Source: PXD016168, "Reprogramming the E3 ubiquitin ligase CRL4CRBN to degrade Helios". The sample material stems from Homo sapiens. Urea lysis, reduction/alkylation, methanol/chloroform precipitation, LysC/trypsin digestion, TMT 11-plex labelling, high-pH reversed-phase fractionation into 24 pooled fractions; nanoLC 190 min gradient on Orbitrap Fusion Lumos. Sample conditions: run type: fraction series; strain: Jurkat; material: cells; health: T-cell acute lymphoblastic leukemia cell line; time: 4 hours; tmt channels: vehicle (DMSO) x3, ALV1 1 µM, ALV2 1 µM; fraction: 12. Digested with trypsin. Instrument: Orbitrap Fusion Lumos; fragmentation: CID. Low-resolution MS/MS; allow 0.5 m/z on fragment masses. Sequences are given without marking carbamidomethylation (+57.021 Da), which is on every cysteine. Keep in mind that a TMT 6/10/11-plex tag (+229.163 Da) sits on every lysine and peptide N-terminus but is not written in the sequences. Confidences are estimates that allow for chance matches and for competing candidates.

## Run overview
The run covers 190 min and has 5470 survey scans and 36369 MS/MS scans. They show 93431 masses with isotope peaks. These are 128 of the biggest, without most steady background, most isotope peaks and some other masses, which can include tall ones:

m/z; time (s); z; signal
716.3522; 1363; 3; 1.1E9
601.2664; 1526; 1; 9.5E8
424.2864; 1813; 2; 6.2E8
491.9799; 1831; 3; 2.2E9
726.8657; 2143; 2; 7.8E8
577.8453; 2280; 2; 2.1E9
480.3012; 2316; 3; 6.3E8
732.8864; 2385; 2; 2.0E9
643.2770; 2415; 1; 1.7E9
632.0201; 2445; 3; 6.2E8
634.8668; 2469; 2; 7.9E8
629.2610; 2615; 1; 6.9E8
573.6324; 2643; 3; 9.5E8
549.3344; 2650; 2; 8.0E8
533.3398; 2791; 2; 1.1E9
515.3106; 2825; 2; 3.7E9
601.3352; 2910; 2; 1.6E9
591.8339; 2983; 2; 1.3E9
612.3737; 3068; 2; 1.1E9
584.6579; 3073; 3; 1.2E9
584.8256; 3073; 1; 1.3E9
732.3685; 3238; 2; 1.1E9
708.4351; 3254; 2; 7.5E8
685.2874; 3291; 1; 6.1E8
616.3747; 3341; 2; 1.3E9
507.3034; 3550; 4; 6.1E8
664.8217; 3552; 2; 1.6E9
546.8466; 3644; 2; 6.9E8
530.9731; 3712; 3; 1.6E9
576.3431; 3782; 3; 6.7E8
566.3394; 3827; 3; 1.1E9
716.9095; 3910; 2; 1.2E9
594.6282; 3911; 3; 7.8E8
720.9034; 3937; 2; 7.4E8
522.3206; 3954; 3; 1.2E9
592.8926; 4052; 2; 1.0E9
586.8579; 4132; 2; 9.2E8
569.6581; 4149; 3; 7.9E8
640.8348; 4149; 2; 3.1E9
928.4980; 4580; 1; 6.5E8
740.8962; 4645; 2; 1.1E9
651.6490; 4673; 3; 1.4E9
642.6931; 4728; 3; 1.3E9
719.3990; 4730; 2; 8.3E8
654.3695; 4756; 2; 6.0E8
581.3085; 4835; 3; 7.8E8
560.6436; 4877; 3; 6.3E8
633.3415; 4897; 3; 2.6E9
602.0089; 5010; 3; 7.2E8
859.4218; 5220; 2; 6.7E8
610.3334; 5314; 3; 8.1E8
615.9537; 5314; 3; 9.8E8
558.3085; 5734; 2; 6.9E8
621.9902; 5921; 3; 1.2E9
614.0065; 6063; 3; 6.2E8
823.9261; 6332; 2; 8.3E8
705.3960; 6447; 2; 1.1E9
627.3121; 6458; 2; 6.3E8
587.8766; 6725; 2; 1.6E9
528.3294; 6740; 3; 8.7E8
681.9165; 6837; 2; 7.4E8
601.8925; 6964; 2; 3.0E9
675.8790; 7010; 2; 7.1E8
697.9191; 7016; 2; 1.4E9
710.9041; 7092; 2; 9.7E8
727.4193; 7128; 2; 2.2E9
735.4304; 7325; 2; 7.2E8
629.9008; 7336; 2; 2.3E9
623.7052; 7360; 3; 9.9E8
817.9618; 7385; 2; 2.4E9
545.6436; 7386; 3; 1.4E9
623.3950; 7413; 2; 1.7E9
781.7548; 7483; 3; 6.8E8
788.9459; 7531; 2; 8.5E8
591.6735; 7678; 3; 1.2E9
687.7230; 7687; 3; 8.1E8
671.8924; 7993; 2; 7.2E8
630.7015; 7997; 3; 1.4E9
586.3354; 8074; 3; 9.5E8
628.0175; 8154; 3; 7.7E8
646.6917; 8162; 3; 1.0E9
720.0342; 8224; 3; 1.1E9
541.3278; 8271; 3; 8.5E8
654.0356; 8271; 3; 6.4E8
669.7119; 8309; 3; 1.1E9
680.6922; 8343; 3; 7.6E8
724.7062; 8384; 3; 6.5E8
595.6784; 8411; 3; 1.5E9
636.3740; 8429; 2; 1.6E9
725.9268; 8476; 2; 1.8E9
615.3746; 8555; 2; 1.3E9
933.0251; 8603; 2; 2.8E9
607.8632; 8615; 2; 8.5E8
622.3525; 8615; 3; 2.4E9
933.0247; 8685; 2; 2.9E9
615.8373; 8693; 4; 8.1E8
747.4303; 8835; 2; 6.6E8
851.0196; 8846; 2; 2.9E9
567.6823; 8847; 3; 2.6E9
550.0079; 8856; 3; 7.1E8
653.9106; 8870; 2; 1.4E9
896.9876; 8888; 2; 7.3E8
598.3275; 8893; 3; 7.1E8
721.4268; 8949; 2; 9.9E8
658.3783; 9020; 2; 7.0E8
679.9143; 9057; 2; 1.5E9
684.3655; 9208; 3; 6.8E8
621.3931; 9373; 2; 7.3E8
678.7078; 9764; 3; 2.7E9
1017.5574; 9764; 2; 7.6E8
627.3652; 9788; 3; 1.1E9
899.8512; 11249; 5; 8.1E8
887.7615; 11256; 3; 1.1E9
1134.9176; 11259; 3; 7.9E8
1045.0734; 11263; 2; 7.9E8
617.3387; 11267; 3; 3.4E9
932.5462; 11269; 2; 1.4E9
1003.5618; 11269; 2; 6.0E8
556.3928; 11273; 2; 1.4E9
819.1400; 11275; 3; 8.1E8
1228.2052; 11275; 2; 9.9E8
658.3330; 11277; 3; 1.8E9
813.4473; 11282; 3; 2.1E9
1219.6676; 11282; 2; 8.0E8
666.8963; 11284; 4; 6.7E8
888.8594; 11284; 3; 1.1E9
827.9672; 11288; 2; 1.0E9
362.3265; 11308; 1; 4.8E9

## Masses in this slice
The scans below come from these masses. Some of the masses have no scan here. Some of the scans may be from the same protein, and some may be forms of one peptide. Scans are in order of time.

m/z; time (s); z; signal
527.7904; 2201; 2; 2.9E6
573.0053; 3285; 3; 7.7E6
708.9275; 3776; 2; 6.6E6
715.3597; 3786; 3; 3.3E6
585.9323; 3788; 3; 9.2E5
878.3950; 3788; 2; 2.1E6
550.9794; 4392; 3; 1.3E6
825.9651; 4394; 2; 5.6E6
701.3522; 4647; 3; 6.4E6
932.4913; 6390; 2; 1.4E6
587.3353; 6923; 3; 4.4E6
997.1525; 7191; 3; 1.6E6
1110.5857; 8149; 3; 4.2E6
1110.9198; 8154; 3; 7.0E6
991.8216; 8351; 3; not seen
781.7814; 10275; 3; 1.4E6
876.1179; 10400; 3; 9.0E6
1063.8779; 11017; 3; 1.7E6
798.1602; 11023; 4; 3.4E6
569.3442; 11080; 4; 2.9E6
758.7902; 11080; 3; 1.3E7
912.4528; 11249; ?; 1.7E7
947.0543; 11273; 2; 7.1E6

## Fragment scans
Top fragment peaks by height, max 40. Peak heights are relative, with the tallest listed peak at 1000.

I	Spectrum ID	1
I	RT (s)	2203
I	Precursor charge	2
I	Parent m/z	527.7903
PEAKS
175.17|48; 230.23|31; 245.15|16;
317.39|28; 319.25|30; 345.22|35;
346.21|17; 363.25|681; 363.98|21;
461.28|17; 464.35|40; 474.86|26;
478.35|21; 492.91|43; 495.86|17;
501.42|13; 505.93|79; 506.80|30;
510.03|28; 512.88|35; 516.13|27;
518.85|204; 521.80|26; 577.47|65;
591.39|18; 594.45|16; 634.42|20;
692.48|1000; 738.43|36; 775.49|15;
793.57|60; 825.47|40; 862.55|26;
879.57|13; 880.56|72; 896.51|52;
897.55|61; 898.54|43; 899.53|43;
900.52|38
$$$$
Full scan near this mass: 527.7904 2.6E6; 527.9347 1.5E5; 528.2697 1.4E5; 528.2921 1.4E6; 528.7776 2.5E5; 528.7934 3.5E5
Possible peptides:
1. SFIDTSR	almost certain
Peak annotations:
- y1+, 175.17
- b1+, 317.39
- y3-H2O+, 345.22
- y3+, 363.25
- y4-NH3+, 461.28
- b2+, 464.35
- y4+, 478.35
- prec-H2O++, 518.85
- b3+, 577.47
- b4+, 692.48
- y6+, 738.43
- b5-H2O+, 775.49
- b5+, 793.57
- b6-H2O+, 862.55
- b6+, 880.56

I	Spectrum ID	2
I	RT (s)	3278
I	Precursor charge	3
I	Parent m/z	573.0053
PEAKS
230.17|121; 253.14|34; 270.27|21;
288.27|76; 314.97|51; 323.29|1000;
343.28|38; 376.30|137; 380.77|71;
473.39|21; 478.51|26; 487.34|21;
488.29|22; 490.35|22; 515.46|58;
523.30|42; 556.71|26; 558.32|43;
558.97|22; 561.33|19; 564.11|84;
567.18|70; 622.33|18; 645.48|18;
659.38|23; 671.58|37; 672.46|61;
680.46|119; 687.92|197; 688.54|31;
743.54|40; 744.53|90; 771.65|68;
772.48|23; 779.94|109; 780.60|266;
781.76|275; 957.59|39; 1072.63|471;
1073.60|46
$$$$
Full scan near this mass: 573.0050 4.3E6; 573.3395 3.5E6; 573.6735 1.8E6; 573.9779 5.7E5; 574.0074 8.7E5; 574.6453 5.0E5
Possible peptides:
1. IGGTNVGEDIRK	almost certain
Peak annotations:
- y3++, 323.29
- b1+, 343.28
- y1+, 376.30
- y4++, 380.77
- y7++, 523.30
- b4+, 558.32
- y3+, 645.48
- y10++, 659.38
- b11++, 671.58
- b5+, 672.46
- y11++, 687.92
- b6+, 771.65
- b6+ 13C, 772.48
- b8+, 957.59
- b9+, 1072.63
- b9+ 13C, 1073.60

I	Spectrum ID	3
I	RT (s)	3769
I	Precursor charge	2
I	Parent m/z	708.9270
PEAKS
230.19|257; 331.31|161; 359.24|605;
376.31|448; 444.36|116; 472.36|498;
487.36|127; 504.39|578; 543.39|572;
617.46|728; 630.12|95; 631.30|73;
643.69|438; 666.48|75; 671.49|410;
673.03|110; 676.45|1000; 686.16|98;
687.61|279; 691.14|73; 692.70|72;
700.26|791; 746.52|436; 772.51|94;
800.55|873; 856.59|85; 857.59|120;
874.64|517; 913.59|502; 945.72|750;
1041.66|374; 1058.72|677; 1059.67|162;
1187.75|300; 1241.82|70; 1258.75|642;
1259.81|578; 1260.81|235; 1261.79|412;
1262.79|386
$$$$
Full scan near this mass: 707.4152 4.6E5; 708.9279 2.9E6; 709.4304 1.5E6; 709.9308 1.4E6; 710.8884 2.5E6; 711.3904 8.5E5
Possible peptides:
1. ELAQQ[Deamidated]IQK	almost certain
Peak annotations:
- a1+, 331.31
- b1+, 359.24
- y1+, 376.31
- a2+, 444.36
- b2+, 472.36
- y2-NH3+, 487.36
- y2+, 504.39
- b3+, 543.39
- y3+, 617.46
- b4+, 671.49
- prec-H2O++, 700.26
- y4+, 746.52
- a5+, 772.51
- b5+, 800.55
- y5-H2O+, 856.59
- y5-NH3+, 857.59
- y5+, 874.64
- b6+, 913.59
- y6+, 945.72
- b7+, 1041.66
- y7+, 1058.72
- y7+ 13C, 1059.67

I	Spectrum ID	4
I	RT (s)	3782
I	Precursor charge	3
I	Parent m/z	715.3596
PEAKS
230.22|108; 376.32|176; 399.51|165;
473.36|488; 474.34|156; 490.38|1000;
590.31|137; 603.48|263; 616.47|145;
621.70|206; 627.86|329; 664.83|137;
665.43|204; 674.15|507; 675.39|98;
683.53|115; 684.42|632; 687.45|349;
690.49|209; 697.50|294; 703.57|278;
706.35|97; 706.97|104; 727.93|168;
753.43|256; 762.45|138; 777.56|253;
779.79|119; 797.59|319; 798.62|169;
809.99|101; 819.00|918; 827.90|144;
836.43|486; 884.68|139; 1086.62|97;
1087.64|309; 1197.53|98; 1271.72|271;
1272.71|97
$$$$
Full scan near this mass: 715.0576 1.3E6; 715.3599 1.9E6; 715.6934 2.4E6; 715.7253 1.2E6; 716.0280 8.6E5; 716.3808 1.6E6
Possible peptides:
1. ENS[Phospho]PSSQSAGLSSINK	about even
2. ENSPSS[Phospho]QSAGLSSINK	less likely
3. ENSPS[Phospho]SQSAGLSSINK	less likely
4. ENSPSSQS[Phospho]AGLSSINK	less likely
The doubt is over which residue is modified.
Peak annotations (best match):
- y1+, 376.32
- b2+, 473.36
- b2+ 13C, 474.34
- y2+, 490.38
- b9-H2O++, 590.31
- y3+, 603.48
- b10++, 627.86
- b11++, 684.42
- y4+, 690.49
- b12++, 727.93
- b13-H2O++, 762.45
- y5+, 777.56
- b14-H2O++, 819.00
- b14++, 827.90
- y14++, 836.43
- y15-H2O++ or b15++, 884.68
- b9+, 1197.53

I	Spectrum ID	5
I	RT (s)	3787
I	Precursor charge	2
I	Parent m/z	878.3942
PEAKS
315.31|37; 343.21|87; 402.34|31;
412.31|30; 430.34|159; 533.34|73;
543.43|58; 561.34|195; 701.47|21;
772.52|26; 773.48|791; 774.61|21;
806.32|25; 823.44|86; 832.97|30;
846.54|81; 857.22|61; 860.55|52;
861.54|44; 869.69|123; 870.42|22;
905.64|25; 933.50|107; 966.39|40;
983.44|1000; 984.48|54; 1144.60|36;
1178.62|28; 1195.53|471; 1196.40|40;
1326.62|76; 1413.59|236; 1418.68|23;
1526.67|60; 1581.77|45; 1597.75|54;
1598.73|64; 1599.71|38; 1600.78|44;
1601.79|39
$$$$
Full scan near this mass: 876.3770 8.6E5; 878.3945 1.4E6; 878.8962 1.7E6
Possible peptides:
1. LSMPDCPNCNYR	almost certain
Peak annotations:
- a1+, 315.31
- b1+, 343.21
- a2+, 402.34
- b2-H2O+, 412.31
- b2+, 430.34
- a3+, 533.34
- b3-H2O+, 543.43
- b3+, 561.34
- b5+, 773.48
- b5+ 13C, 774.61
- y6-NH3+, 806.32
- y6+, 823.44
- prec-H2O++, 869.69
- b6+, 933.50
- y7-NH3+, 966.39
- y7+, 983.44
- y7+ 13C, 984.48
- b8+, 1144.60
- y9-NH3+, 1178.62
- y9+, 1195.53
- y9+ 13C, 1196.40
- y10+, 1326.62
- y11+, 1413.59
- b10+, 1418.68
- b11+, 1581.77

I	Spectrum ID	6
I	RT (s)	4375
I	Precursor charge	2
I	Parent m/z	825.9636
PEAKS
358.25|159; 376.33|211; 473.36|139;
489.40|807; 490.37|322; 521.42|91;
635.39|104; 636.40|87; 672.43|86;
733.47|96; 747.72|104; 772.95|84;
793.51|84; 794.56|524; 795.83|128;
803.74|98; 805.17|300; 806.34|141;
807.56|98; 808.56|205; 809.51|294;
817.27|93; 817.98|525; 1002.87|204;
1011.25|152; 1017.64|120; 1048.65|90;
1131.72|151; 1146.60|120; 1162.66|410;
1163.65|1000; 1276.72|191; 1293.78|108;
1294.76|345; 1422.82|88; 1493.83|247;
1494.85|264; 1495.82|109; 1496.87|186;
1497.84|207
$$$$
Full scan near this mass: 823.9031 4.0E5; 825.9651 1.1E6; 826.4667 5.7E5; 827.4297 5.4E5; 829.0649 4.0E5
Possible peptides:
1. QYNGNLQDLK	almost certain
Peak annotations:
- b1+, 358.25
- y1+, 376.33
- y2+, 489.40
- y2+ 13C, 490.37
- b2+, 521.42
- b3+, 635.39
- prec-H2O++, 817.27
- b8+, 1162.66
- y9-NH3+, 1276.72
- y9+, 1293.78

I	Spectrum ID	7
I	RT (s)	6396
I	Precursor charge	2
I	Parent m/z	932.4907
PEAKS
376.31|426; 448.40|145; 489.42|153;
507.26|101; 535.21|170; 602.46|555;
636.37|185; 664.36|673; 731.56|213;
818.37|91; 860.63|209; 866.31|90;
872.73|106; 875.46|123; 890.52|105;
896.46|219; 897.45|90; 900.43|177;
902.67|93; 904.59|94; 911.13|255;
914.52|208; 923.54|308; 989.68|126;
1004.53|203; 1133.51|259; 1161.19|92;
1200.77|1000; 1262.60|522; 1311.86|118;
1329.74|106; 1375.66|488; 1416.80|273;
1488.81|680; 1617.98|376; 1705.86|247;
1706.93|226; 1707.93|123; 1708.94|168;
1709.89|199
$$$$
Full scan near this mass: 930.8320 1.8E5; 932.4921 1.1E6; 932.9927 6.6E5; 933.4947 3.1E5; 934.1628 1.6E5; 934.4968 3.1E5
Possible peptides:
1. W[Dioxidation]SEPNEEELIK	highly likely
Peak annotations:
- y1+, 376.31
- b1+, 448.40
- y2+, 489.42
- a2+, 507.26
- b2+, 535.21
- y3+, 602.46
- a3+, 636.37
- b3+, 664.36
- y4+, 731.56
- y5+, 860.63
- b5+, 875.46
- prec-H2O++, 923.54
- y6+, 989.68
- b6+, 1004.53
- b7+, 1133.51
- y8+, 1200.77
- b8+, 1262.60
- y9+, 1329.74
- b9+, 1375.66
- y10+, 1416.80
- b10+, 1488.81

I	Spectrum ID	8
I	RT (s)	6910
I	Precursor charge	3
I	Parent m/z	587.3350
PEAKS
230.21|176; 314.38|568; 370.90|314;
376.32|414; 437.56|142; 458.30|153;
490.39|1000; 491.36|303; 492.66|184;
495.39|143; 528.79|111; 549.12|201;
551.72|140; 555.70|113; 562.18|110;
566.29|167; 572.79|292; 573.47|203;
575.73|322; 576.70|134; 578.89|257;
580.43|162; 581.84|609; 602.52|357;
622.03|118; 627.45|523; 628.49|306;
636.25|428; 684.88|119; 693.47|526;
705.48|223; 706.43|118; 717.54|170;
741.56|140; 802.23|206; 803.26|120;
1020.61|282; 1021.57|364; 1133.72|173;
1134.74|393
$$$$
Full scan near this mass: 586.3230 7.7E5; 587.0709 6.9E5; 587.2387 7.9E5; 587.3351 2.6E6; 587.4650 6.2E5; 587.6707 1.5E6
Possible peptides:
1. FQVTWELHNK	almost certain
Peak annotations:
- y3++, 314.38
- y4++, 370.90
- y1+, 376.32
- b5-H2O++, 437.56
- y2+, 490.39
- y2+ 13C, 491.36
- y6++, 528.79
- y7++, 578.89
- y3+, 627.45
- b8++, 636.25
- b4+, 705.48
- b4+ 13C, 706.43
- b6+, 1020.61
- b7+, 1133.72

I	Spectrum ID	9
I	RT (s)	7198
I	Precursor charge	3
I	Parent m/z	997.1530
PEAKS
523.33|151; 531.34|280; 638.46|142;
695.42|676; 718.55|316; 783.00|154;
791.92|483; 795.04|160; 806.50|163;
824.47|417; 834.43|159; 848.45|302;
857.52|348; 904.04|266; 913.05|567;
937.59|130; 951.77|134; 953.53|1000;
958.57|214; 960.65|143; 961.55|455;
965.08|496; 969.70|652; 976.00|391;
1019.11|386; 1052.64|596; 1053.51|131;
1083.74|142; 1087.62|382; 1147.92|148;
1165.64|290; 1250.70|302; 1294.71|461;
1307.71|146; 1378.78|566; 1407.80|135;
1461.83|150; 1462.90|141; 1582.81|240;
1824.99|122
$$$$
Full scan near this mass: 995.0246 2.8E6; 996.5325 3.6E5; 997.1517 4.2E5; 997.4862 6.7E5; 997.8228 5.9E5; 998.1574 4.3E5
Possible peptides:
1. SVDPTQTEYQGM[Oxidation]IEIVEEGDM[Oxidation]K	almost certain
Peak annotations:
- y2+, 523.33
- b3+, 531.34
- y3+, 638.46
- y4+, 695.42
- b11++, 718.55
- b12-H2O++, 783.00
- b12++, 791.92
- y12++ or y5-H2O+, 806.50
- y5+, 824.47
- b13++, 848.45
- b6+, 857.52
- b14-H2O++, 904.04
- b14++, 913.05
- y14++, 951.77
- y6+, 953.53
- b7+, 958.57
- b15-H2O++, 960.65
- b15++, 969.70
- b16++, 1019.11
- y7+, 1052.64
- y7+ 13C, 1053.51
- b17++, 1083.74
- b8+, 1087.62
- b18++, 1147.92
- y8+, 1165.64
- b9+, 1250.70
- y9+, 1294.71
- b21++, 1307.71
- b10+, 1378.78
- y10+, 1407.80
- b12+, 1582.81
- b14+, 1824.99

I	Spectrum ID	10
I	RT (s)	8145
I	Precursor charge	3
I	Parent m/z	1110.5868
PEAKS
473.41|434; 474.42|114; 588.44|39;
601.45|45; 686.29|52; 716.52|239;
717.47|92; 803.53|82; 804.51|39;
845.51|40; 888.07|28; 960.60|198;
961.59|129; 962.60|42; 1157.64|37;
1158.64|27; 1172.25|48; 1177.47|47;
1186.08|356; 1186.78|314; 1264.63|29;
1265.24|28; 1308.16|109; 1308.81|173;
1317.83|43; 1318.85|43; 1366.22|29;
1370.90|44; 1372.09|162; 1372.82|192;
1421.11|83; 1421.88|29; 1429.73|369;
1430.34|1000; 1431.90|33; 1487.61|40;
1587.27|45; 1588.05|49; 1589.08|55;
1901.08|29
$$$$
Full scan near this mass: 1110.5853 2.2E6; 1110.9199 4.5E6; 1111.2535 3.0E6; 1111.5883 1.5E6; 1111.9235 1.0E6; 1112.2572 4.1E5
Possible peptides:
1. ELEDSPQENVSVTEIIKPCDDPK	almost certain
Peak annotations:
- y2+, 473.41
- y2+ 13C, 474.42
- y3+, 588.44
- b3+, 601.45
- b4+, 716.52
- b4+ 13C, 717.47
- b5+, 803.53
- b5+ 13C, 804.51
- y5-H2O+, 845.51
- y6+, 960.60
- y6+ 13C, 961.59
- b8+, 1157.64
- b8+ 13C, 1158.64
- b17++, 1186.08
- y18++, 1264.63
- y19++, 1308.16
- y7+, 1317.83
- y7+ 13C, 1318.85
- b10+, 1370.90
- b20++, 1372.09
- y21-H2O++ or b21-NH3++, 1421.11

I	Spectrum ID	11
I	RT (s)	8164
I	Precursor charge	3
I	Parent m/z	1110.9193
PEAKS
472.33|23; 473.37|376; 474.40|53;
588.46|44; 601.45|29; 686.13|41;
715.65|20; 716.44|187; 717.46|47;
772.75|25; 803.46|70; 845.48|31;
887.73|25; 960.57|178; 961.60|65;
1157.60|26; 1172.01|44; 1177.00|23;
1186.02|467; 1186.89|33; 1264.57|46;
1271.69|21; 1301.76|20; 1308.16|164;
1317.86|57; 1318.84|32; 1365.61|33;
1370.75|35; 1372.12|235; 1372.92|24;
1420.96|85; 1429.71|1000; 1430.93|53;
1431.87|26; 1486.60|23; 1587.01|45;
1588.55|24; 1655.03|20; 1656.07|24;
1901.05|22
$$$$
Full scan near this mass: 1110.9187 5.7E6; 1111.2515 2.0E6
Possible peptides:
1. ELEDSPQENVSVTEIIKPCDDPK as its M+1 isotope	more likely than not
2. ELEDSPQEN[Deamidated]VSVTEIIKPCDDPK	less likely
Either deamidation, or the instrument picked a heavier isotope.
Peak annotations (best match):
- b2+, 472.33
- y2+, 473.37
- y2+ 13C, 474.40
- y3+, 588.46
- b3+, 601.45
- b4+, 716.44
- b4+ 13C, 717.46
- y9++, 772.75
- b5+, 803.46
- y5-H2O+, 845.48
- y11++, 887.73
- y6+, 960.57
- y6+ 13C, 961.60
- b8+, 1157.60
- b17++, 1186.02
- y18++, 1264.57
- b9+, 1271.69
- y19++, 1308.16
- y7+, 1317.86
- y7+ 13C, 1318.84
- b10+, 1370.75
- b20++, 1372.12
- y21-H2O++ or b21-NH3++, 1420.96
- y21++ or b21++, 1429.71
- y22++, 1486.60
- y10-H2O+, 1655.03
- y10-NH3+, 1656.07

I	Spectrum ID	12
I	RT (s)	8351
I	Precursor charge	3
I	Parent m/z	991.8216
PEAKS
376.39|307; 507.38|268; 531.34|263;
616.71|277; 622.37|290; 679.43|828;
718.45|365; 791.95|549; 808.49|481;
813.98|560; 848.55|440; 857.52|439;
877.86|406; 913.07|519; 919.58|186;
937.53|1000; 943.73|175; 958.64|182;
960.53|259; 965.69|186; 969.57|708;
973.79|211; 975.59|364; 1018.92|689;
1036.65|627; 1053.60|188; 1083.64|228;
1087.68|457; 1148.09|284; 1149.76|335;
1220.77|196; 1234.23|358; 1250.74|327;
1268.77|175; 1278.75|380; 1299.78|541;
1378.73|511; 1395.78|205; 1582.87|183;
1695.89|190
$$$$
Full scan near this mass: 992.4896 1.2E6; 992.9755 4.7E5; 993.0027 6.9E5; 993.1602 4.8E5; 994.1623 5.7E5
Against scan 9, this peptide measures about 15.99 Da lighter. The peaks in common include scan 9's b12+, b12++, b13++, b14++, b15++, b16++, b17++ and b18++. Shifted by that mass, divided by the ion's charge: scan 9's b21++ to 1299.78, y2+ to 507.38, y3+ to 622.37, y4+ to 679.43, y5+ to 808.49.
Possible peptides:
1. SVDPTQTEYQGM[Oxidation]IEIVEEGDMK	almost certain
Peak annotations:
- y1+, 376.39
- y2+, 507.38
- b3+, 531.34
- y3+, 622.37
- y4+, 679.43
- b11++, 718.45
- b12++, 791.95
- y5+, 808.49
- b13++, 848.55
- b6+, 857.52
- b14++, 913.07
- y6-H2O+, 919.58
- y6+, 937.53
- b7+, 958.64
- b15-H2O++, 960.53
- b15++, 969.57
- b16++, 1018.92
- y7+, 1036.65
- b17++, 1083.64
- b8+, 1087.68
- b18++, 1148.09
- y8+, 1149.76
- b20++, 1234.23
- b9+, 1250.74
- y9+, 1278.75
- b21++, 1299.78
- b10+, 1378.73
- b12+, 1582.87
- b13+, 1695.89

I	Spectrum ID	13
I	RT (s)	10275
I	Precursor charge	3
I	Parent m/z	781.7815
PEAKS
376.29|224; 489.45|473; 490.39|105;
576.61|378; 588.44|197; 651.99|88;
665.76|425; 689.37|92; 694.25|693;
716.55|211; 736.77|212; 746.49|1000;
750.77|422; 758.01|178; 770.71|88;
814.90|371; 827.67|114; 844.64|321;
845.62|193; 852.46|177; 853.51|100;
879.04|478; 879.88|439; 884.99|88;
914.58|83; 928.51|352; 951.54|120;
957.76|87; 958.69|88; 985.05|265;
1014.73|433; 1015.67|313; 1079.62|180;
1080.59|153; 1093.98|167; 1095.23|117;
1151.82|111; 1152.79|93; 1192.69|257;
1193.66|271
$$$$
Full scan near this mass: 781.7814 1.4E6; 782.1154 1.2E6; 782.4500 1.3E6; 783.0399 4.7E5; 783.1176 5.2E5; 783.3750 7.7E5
Possible peptides:
1. GCELYVQLHGIQQVLK	almost certain
Peak annotations:
- y1+, 376.29
- y2+, 489.45
- y2+ 13C, 490.39
- y8++, 576.61
- y3+, 588.44
- b9++, 665.76
- b4+, 689.37
- b10++, 694.25
- y4+, 716.55
- y11++, 746.49
- b11++, 750.77
- b12++, 814.90
- y5+, 844.64
- y5+ 13C, 845.62
- b5+, 852.46
- b5+ 13C, 853.51
- y13++, 884.99
- b6+, 951.54
- y6+, 957.76
- y7+, 1014.73
- y7+ 13C, 1015.67
- b7+, 1079.62
- b7+ 13C, 1080.59
- y8+, 1151.82
- y8+ 13C, 1152.79
- b8+, 1192.69

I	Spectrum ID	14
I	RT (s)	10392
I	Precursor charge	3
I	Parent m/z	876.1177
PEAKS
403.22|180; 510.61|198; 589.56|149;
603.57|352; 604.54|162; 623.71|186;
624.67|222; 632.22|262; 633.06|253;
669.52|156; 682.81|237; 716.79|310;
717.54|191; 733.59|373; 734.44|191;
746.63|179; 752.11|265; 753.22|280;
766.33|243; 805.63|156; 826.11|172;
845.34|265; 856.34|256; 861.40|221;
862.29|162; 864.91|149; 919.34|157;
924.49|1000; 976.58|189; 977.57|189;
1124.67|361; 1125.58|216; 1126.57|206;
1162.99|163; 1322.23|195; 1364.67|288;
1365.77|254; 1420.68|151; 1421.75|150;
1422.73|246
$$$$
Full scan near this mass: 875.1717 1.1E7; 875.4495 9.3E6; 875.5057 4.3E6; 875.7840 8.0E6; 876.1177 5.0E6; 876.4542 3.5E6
Possible peptides: no peptide assigned

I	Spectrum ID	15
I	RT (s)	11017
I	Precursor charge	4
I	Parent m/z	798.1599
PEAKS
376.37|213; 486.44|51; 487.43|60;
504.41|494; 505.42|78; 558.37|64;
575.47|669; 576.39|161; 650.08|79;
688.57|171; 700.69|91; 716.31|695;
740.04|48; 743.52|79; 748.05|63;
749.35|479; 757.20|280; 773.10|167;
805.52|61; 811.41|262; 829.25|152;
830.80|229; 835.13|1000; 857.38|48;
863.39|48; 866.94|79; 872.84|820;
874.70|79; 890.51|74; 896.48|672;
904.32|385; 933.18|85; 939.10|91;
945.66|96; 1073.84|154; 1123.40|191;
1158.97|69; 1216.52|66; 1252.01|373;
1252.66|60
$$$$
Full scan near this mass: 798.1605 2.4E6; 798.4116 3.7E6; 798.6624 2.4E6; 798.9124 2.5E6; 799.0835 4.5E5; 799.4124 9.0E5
Possible peptides:
1. ANSASSHNWNTLFM[Oxidation]GPNAVADAIAQK	almost certain
Peak annotations:
- y1+, 376.37
- y2-H2O+, 486.44
- y2-NH3+, 487.43
- y2+, 504.41
- y2+ 13C, 505.42
- y3+, 575.47
- y3+ 13C, 576.39
- b10++, 650.08
- y4+, 688.57
- b11++, 700.69
- b12++ or y13-H2O++, 757.20
- b13++ or y14-H2O++, 830.80
- y6+, 874.70
- y15++, 896.48
- b14++, 904.32
- y7+, 945.66
- b18++, 1073.84
- b19++, 1123.40
- b22++, 1252.01

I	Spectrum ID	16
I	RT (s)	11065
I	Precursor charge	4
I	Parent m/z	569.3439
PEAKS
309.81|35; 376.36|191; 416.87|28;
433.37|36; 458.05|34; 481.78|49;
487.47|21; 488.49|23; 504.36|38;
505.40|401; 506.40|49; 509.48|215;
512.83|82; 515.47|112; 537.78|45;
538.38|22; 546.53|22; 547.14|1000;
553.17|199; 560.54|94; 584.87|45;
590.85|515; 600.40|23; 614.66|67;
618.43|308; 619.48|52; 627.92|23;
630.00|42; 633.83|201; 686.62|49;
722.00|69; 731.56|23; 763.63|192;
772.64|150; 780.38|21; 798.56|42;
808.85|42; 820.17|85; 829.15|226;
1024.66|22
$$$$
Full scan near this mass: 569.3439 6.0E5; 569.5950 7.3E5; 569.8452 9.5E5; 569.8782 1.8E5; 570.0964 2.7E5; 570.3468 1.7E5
Possible peptides:
1. KEDEVQAIATLIEK	almost certain
Peak annotations:
- y3++, 309.81
- y1+, 376.36
- y2-H2O+, 487.47
- y2+, 505.40
- y2+ 13C, 506.40
- y3+, 618.43
- y3+ 13C, 619.48
- b7++, 630.00
- b8++, 686.62
- b9++, 722.00
- y4+, 731.56
- b10-H2O++, 763.63
- b10++, 772.64
- b11-H2O++, 820.17
- b11++, 829.15

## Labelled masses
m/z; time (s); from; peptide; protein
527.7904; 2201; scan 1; SFIDTSR; RBM19
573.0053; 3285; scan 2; IGGTNVGEDIRK; EIF4A3
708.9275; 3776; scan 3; ELAQQ[Deamidated]IQK; EIF4A1 (or a close relative)
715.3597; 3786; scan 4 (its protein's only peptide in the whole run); ENS[Phospho]PSSQSAGLSSINK (site uncertain); ZNF106 (rests on one peptide)
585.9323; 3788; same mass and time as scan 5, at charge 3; LSMPDCPNCNYR; FAM193A
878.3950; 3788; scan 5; LSMPDCPNCNYR; FAM193A
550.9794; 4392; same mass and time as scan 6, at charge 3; QYNGNLQDLK; CSDE1
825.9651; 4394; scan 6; QYNGNLQDLK; CSDE1
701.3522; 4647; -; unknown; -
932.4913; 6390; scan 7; W[Dioxidation]SEPNEEELIK; FEN1
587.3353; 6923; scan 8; FQVTWELHNK; FAM193A
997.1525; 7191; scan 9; SVDPTQTEYQGM[Oxidation]IEIVEEGDM[Oxidation]K; CSDE1
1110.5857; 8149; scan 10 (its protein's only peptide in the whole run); ELEDSPQENVSVTEIIKPCDDPK; DNAJC21 (rests on one peptide)
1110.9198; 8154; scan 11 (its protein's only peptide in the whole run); ELEDSPQENVSVTEIIKPCDDPK as its M+1 isotope (uncertain); DNAJC21 (rests on one peptide)
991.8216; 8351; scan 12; SVDPTQTEYQGM[Oxidation]IEIVEEGDMK; CSDE1
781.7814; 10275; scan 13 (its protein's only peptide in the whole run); GCELYVQLHGIQQVLK; PRKAR1B (rests on one peptide)
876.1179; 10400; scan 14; unknown; -
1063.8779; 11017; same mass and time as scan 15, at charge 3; ANSASSHNWNTLFM[Oxidation]GPNAVADAIAQK; RBM19
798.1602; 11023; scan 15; ANSASSHNWNTLFM[Oxidation]GPNAVADAIAQK; RBM19
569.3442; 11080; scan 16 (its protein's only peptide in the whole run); KEDEVQAIATLIEK; CCDC43 (rests on one peptide)
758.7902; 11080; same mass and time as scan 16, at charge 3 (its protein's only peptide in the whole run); KEDEVQAIATLIEK; CCDC43 (rests on one peptide)
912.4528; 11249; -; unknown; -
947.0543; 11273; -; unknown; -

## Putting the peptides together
- Scans 1 and 15: 2 peptides of Probable RNA-binding protein 19 (RBM19, Q9Y4C8). These scans cover residues 65-71 and 506-531 of its 960 residues.
- Scans 5 and 8: 2 peptides of Protein FAM193A (FAM193A, P78312). These scans cover residues 63-72 and 197-208 of its 1265 residues.
- Scans 6, 9 and 12: 2 peptides of Cold shock domain-containing protein E1 (CSDE1, O75534). These scans cover residues 55-64 and 607-628 of its 798 residues.